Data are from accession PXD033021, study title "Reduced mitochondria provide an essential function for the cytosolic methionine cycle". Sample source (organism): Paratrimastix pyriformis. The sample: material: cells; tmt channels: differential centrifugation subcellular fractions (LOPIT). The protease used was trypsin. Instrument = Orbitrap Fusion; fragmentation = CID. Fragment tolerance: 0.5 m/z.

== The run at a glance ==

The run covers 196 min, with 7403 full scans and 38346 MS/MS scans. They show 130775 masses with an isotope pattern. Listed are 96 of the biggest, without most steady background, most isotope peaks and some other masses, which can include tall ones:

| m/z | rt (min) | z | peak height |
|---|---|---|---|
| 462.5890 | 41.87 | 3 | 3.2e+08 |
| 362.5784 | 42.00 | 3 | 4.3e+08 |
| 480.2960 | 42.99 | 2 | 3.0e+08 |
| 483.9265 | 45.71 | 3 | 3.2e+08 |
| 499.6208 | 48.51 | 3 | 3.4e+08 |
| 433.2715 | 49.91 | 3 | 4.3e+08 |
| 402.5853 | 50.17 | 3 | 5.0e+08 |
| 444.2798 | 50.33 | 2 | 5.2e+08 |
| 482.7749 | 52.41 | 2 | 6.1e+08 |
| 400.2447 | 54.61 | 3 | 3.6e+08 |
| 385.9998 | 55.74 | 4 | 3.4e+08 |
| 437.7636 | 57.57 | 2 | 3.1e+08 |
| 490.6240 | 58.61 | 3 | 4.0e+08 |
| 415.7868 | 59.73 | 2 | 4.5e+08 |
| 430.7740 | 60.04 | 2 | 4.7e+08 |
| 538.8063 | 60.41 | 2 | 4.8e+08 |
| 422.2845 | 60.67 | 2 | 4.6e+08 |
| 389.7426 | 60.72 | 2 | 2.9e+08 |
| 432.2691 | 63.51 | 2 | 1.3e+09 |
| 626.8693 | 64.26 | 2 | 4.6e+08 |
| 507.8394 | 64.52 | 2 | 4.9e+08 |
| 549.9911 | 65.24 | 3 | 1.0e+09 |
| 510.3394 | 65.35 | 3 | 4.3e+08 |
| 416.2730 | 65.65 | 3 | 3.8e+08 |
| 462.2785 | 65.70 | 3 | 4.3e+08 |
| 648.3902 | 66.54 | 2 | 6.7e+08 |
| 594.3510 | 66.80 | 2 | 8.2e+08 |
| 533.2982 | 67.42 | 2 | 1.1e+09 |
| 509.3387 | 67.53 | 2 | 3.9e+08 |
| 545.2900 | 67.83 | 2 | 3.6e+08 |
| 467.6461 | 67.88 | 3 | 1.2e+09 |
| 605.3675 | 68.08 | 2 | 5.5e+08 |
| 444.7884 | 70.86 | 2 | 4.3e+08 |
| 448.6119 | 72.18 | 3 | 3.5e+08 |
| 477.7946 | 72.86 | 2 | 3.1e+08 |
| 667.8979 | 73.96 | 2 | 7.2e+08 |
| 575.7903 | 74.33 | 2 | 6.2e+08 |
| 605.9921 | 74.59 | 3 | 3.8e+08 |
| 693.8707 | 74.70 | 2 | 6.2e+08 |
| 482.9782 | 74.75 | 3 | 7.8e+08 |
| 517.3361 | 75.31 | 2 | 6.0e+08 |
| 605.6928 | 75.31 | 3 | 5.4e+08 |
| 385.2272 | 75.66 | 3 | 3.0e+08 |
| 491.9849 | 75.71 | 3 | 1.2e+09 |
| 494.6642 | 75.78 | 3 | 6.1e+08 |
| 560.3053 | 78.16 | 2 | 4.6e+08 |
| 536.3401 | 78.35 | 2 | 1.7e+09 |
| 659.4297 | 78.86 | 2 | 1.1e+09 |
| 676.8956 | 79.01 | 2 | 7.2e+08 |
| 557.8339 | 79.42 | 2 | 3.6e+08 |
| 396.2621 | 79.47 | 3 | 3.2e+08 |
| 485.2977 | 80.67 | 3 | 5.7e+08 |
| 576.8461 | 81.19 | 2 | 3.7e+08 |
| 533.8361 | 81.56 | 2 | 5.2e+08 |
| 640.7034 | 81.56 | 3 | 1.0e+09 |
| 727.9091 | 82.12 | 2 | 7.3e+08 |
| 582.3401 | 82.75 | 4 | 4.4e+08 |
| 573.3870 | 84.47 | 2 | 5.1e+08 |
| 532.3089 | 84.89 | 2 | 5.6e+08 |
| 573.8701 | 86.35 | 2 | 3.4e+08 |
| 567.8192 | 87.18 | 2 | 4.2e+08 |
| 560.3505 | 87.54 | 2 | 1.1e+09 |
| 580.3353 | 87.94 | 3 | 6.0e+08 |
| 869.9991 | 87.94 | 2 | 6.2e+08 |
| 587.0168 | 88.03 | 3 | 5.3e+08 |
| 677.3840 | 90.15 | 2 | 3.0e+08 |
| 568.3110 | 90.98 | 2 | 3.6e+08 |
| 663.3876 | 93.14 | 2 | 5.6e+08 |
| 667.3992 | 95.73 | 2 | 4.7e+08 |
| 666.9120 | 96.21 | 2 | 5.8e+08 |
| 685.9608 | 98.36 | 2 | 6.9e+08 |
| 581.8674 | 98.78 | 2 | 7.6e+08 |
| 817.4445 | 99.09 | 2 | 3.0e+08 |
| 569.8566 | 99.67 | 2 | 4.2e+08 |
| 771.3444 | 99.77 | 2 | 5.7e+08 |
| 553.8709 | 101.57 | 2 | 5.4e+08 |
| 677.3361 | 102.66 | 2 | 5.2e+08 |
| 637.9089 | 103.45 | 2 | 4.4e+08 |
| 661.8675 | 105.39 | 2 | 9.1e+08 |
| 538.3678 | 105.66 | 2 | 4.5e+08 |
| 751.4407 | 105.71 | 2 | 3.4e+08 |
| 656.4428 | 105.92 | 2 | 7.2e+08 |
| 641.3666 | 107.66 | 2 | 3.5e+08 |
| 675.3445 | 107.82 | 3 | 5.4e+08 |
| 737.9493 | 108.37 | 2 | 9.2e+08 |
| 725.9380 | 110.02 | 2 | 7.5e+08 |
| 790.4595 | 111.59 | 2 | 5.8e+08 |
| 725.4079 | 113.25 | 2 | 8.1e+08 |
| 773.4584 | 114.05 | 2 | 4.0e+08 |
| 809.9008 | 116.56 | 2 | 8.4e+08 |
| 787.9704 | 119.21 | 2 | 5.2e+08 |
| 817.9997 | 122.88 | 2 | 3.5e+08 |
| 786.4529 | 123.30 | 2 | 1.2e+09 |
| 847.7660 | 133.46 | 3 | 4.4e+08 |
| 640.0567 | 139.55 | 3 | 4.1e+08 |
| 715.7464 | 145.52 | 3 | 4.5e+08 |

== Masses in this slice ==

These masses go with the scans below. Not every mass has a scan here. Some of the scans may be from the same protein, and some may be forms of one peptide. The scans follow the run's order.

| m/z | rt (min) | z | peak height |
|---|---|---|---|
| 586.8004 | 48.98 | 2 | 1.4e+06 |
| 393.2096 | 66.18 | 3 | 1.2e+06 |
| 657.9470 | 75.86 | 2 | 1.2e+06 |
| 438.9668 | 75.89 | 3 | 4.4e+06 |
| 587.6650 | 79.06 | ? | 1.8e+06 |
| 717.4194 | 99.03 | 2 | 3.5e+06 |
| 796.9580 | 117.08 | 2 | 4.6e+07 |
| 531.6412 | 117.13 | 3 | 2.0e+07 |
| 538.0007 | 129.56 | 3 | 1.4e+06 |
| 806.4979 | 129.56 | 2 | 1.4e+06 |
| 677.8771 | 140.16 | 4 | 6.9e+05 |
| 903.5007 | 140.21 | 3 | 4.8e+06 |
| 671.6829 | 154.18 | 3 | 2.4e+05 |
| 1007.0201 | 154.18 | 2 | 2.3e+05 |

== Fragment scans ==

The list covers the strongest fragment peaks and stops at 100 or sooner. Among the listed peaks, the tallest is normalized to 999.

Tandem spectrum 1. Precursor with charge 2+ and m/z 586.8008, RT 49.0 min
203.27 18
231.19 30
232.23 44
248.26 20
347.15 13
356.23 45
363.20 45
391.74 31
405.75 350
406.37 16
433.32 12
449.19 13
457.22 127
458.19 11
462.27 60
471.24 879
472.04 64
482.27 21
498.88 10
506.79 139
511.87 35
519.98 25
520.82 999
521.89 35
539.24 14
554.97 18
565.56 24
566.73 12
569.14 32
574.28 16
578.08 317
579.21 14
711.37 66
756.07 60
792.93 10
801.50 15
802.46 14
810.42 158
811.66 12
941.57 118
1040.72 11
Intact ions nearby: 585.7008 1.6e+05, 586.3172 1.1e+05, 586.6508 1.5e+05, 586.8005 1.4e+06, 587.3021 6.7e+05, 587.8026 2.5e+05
Call: [TMT6plex]-DHTQVMVN
Confidence: confident, 99%
Alternatives: none
Labelled peaks: y2 = 232.23, b4^2+ = 356.23, y3 = 363.20, b5^2+ or y7-H2O^2+ = 405.75, y4 = 462.27, b6^2+ = 471.24, b2 = 482.27, b7^2+ = 520.82, parent-H2O^2+ = 578.08, b4 = 711.37, b5 = 810.42, b6 = 941.57

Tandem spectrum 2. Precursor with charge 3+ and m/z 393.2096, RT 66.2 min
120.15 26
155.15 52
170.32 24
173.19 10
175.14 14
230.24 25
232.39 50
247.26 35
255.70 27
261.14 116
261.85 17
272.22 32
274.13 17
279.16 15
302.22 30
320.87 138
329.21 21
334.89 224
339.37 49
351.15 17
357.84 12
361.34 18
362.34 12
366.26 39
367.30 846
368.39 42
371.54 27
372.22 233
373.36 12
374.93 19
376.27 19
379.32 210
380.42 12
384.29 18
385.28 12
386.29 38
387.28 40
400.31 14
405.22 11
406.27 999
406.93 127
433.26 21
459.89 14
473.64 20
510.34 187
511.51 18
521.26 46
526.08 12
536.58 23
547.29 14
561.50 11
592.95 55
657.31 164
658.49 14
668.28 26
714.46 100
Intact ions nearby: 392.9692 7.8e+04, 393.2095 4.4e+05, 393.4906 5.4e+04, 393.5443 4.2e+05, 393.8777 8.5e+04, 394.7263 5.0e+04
Call: [TMT6plex]-HPGFMFGR
Confidence: confident, 99%
Alternatives: none
Labelled peaks: Imm-F = 120.15, y4^2+ = 255.70, b3^2+ = 261.14, y5-NH3^2+ = 320.87, y5^2+ = 329.21, b4^2+ = 334.89, a1 = 339.37, b1 = 367.30, b1 isotope = 368.39, y3 = 379.32, y3 isotope = 380.42, y7^2+ = 406.27, y4 = 510.34, y4 isotope = 511.51, b3 = 521.26, y5 = 657.31, y5 isotope = 658.49, y6 = 714.46

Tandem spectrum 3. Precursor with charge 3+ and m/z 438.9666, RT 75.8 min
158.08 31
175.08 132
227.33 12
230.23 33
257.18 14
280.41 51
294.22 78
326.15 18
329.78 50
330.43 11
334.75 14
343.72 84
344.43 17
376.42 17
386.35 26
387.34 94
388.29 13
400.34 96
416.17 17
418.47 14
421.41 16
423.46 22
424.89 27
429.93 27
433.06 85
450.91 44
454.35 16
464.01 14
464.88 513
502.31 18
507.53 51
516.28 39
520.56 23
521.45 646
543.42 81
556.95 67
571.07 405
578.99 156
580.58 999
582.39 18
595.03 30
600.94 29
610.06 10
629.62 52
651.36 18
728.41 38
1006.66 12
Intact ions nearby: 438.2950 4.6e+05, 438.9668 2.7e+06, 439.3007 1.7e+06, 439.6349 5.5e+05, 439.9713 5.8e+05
Call: [TMT6plex]-K[TMT6plex]VIELVR
Confidence: confident, 99%
Alternatives: none
Labelled peaks: y1-NH3 = 158.08, y1 = 175.08, b1^2+ = 294.22, b2^2+ = 343.72, y3 = 387.34, y3 isotope = 388.29, b3^2+ = 400.34, parent-H2O^3+ = 433.06, b4^2+ = 464.88, y4 = 516.28, b5^2+ = 521.45, b6^2+ = 571.07, y6 = 728.41

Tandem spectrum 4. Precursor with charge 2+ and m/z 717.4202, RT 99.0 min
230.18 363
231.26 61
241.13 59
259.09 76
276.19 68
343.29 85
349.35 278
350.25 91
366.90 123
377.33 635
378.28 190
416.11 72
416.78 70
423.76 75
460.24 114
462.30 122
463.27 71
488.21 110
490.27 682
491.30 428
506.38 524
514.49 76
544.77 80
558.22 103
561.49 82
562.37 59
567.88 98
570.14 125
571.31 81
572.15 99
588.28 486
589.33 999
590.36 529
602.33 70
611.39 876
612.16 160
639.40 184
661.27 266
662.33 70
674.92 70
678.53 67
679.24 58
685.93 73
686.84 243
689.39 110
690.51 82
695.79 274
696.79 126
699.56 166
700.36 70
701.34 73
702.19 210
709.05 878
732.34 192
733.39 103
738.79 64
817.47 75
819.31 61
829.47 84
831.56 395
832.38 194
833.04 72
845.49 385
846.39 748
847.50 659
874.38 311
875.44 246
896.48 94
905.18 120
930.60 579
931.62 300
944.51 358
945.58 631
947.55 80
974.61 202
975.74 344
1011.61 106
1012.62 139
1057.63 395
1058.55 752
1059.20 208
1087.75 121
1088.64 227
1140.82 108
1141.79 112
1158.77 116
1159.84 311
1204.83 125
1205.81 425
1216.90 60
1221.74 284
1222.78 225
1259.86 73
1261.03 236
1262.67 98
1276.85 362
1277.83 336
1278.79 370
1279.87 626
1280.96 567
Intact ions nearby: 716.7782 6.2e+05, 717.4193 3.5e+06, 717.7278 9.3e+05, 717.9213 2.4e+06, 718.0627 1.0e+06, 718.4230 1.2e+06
Call: [TMT6plex]-FLVQEQLATR
Confidence: confident, 99%
Alternatives: none
Labelled peaks: y2-NH3 = 259.09, y2 = 276.19, a1 = 349.35, b1 = 377.33, b1 isotope = 378.28, y4 = 460.24, a2 = 462.30, b2 = 490.27, a3 = 561.49, y5 = 588.28, b3 = 589.33, a4 = 689.39, b5-NH3 = 829.47, y7 = 845.49, b5 = 846.39, y8 = 944.51, b6 = 974.61, y9 = 1057.63, b7 = 1087.75, b8 = 1158.77, b9 = 1259.86

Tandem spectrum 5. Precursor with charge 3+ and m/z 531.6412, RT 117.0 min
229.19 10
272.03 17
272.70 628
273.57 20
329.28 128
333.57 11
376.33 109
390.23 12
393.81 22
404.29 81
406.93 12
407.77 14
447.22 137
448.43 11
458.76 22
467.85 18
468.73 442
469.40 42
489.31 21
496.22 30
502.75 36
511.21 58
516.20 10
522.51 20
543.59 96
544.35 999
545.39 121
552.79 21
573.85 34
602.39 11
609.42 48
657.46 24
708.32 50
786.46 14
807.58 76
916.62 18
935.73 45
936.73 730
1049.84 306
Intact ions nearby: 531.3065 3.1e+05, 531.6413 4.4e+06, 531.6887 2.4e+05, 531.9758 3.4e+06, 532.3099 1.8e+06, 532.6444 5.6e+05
Call: [TMT6plex]-EYWVELPAK[TMT6plex]
Confidence: confident, 99%
Alternatives: none
Labelled peaks: y3^2+ = 272.70, y4^2+ = 329.28, y1 = 376.33, y5^2+ = 393.81, b4^2+ = 404.29, y2 = 447.22, b5^2+ = 468.73, y3 = 544.35, y3 isotope = 545.39, b7^2+ = 573.85, y4 = 657.46, b3 = 708.32, b4 = 807.58, b5 = 936.73, b6 = 1049.84

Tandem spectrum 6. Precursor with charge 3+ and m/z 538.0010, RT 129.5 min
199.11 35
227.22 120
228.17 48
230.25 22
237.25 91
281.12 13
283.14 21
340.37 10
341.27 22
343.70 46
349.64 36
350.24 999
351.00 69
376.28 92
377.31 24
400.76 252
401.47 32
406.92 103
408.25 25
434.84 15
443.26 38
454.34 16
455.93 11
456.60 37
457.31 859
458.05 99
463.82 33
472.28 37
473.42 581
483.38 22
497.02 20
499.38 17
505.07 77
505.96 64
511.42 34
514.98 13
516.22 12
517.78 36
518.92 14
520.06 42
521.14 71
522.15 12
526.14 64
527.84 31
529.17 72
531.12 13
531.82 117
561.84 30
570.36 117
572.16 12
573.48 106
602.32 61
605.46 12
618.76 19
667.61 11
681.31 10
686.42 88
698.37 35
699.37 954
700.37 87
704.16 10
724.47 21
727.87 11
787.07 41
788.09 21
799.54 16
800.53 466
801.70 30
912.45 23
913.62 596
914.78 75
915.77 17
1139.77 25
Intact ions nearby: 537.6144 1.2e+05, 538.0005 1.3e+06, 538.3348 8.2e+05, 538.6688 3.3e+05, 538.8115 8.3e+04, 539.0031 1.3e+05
Call: [TMT6plex]-FPVINLPEPK[TMT6plex]
Confidence: confident, 99%
Alternatives: none
Labelled peaks: y2^2+ = 237.25, y4^2+ = 350.24, y1 = 376.28, b5^2+ = 400.76, y5^2+ = 406.92, b6^2+ = 457.31, y6^2+ = 463.82, y2 = 473.42, b3 = 573.48, y3 = 602.32, b4 = 686.42, y4 = 699.37, y4 isotope = 700.37, b5 = 800.53, b5 isotope = 801.70, b6 = 913.62, b6 isotope = 914.78, b8 = 1139.77

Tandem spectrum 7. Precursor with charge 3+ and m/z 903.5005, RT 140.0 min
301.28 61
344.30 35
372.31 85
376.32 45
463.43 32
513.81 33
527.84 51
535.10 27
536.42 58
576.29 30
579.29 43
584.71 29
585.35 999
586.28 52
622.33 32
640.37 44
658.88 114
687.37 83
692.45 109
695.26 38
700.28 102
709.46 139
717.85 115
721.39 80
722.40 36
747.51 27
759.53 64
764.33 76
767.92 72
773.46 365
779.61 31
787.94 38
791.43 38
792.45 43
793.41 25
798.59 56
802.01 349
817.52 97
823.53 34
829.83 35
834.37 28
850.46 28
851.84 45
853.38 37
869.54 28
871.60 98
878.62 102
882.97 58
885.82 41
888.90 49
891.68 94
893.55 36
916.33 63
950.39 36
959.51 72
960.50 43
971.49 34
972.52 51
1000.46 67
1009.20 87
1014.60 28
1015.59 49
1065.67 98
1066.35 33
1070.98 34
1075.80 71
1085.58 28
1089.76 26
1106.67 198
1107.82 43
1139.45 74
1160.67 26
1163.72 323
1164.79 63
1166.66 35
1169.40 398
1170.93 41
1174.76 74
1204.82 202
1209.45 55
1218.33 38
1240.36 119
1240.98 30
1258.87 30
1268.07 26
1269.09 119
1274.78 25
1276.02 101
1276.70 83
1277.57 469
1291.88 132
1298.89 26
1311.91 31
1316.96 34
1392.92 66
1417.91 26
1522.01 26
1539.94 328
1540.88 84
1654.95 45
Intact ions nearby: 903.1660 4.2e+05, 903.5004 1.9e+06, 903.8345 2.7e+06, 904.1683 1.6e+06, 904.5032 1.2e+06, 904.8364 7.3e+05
Call: [TMT6plex]-AAPVK[TMT6plex]EDFTQGPMSVLFASVR
Confidence: confident, 99%
Alternatives: none
Labelled peaks: b1 = 301.28, b2 = 372.31, y5 = 579.29, b7^2+ = 585.35, b8^2+ = 658.88, y6 = 692.45, b9^2+ = 709.46, b10^2+ = 773.46, y7 = 791.43, b11^2+ = 802.01, y8 = 878.62, b15^2+ = 1009.20, b16^2+ = 1065.67, y10 = 1106.67, y10 isotope = 1107.82, y11 = 1163.72, y11 isotope = 1164.79, y19^2+ = 1169.40, b18^2+ = 1174.76, y20^2+ = 1204.82, b19^2+ = 1218.33, y12 = 1291.88, b8-H2O = 1298.89, b8 = 1316.96, y13 = 1392.92, b9 = 1417.91, y14 = 1539.94, y14 isotope = 1540.88, y15 = 1654.95

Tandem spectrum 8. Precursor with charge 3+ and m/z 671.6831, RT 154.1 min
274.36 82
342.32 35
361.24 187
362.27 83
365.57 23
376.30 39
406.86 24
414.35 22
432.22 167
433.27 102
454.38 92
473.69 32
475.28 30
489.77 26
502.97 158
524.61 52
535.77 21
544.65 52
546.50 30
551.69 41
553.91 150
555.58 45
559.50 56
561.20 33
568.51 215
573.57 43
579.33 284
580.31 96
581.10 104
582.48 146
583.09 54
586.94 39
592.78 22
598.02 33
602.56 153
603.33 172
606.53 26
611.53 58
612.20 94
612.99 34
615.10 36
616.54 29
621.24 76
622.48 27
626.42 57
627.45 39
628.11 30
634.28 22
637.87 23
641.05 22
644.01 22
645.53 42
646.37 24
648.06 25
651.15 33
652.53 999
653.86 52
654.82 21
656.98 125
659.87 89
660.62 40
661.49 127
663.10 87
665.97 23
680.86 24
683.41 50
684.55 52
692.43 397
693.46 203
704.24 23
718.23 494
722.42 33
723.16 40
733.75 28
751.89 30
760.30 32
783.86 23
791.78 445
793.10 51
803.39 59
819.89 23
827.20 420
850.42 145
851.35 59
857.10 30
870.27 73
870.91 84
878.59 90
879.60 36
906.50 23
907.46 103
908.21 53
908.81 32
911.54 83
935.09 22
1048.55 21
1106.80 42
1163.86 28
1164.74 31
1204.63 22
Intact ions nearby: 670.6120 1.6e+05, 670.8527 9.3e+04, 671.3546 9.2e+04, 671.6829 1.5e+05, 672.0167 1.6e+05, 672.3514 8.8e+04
Against scan 7, this peptide measures about 695.45 Da lighter. The peaks in common include that scan's y5, y6 and y8. Shifted by that mass, divided by the ion's charge: scan 7's b8 to 621.24 (b3 here), b9 to 722.42 (b4 here), b11^2+ to 454.38 (b6^2+ here), b15^2+ to 661.49 (b10^2+ here), b16^2+ to 718.23 (b11^2+ here).
Call: [TMT6plex]-EDFTQGPMSVLFASVR
Confidence: confident, 99%
Alternatives: none
Labelled peaks: y2 = 274.36, y3 = 361.24, y4 = 432.22, b6^2+ = 454.38, b7^2+ = 502.97, y10^2+ = 553.91, b8^2+ = 568.51, y5 = 579.33, y5 isotope = 580.31, y11^2+ = 582.48, b9^2+ = 612.20, b3 = 621.24, b10-H2O^2+ = 652.53, b10^2+ = 661.49, y6 = 692.43, y6 isotope = 693.46, b11^2+ = 718.23, b4 = 722.42, b12^2+ = 791.78, b13^2+ = 827.20, b5 = 850.42, b5 isotope = 851.35, b14^2+ = 870.91, y8 = 878.59, y8 isotope = 879.60, b6 = 907.46

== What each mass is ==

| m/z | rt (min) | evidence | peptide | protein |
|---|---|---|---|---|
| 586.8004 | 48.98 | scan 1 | [TMT6plex]-DHTQVMVN | Small nuclear ribonucleoprotein Sm D2 (A0ABQ8UGW1) |
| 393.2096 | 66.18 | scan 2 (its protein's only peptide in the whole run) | [TMT6plex]-HPGFMFGR | Smad nuclear-interacting protein 1 (A0ABQ8UNQ1) (rests on one peptide) |
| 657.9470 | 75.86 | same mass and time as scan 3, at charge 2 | [TMT6plex]-K[TMT6plex]VIELVR | Ribosome biogenesis protein BOP1 (A0ABQ8UIA5) |
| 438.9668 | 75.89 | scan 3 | [TMT6plex]-K[TMT6plex]VIELVR | Ribosome biogenesis protein BOP1 (A0ABQ8UIA5) |
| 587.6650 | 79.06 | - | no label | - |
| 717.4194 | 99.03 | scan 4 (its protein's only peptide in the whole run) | [TMT6plex]-FLVQEQLATR | Translation initiation factor SUI1 family protein (A0ABQ8U6V9) (rests on one peptide) |
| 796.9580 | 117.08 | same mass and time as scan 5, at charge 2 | [TMT6plex]-EYWVELPAK[TMT6plex] | Small nuclear ribonucleoprotein Sm D2 (A0ABQ8UGW1) |
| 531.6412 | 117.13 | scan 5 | [TMT6plex]-EYWVELPAK[TMT6plex] | Small nuclear ribonucleoprotein Sm D2 (A0ABQ8UGW1) |
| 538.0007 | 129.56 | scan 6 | [TMT6plex]-FPVINLPEPK[TMT6plex] | Ribosome biogenesis protein BOP1 (A0ABQ8UIA5) |
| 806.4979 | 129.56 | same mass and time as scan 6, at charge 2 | [TMT6plex]-FPVINLPEPK[TMT6plex] | Ribosome biogenesis protein BOP1 (A0ABQ8UIA5) |
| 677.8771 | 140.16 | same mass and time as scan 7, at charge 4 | [TMT6plex]-AAPVK[TMT6plex]EDFTQGPMSVLFASVR | Small nuclear ribonucleoprotein Sm D2 (A0ABQ8UGW1) |
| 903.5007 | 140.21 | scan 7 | [TMT6plex]-AAPVK[TMT6plex]EDFTQGPMSVLFASVR | Small nuclear ribonucleoprotein Sm D2 (A0ABQ8UGW1) |
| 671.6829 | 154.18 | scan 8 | [TMT6plex]-EDFTQGPMSVLFASVR | Small nuclear ribonucleoprotein Sm D2 (A0ABQ8UGW1) |
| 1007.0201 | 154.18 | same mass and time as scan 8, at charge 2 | [TMT6plex]-EDFTQGPMSVLFASVR | Small nuclear ribonucleoprotein Sm D2 (A0ABQ8UGW1) |

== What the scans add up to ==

- Scans 1, 5, 7 and 8: 4 peptides of Small nuclear ribonucleoprotein Sm D2 (PAPYR_5668, A0ABQ8UGW1). These scans cover residues 16-44 and 71-79 of its 113 residues.
- Scans 3 and 6: 2 peptides of Ribosome biogenesis protein BOP1 (PAPYR_6258, A0ABQ8UIA5). These scans cover residues 71-80 and 92-98 of its 606 residues.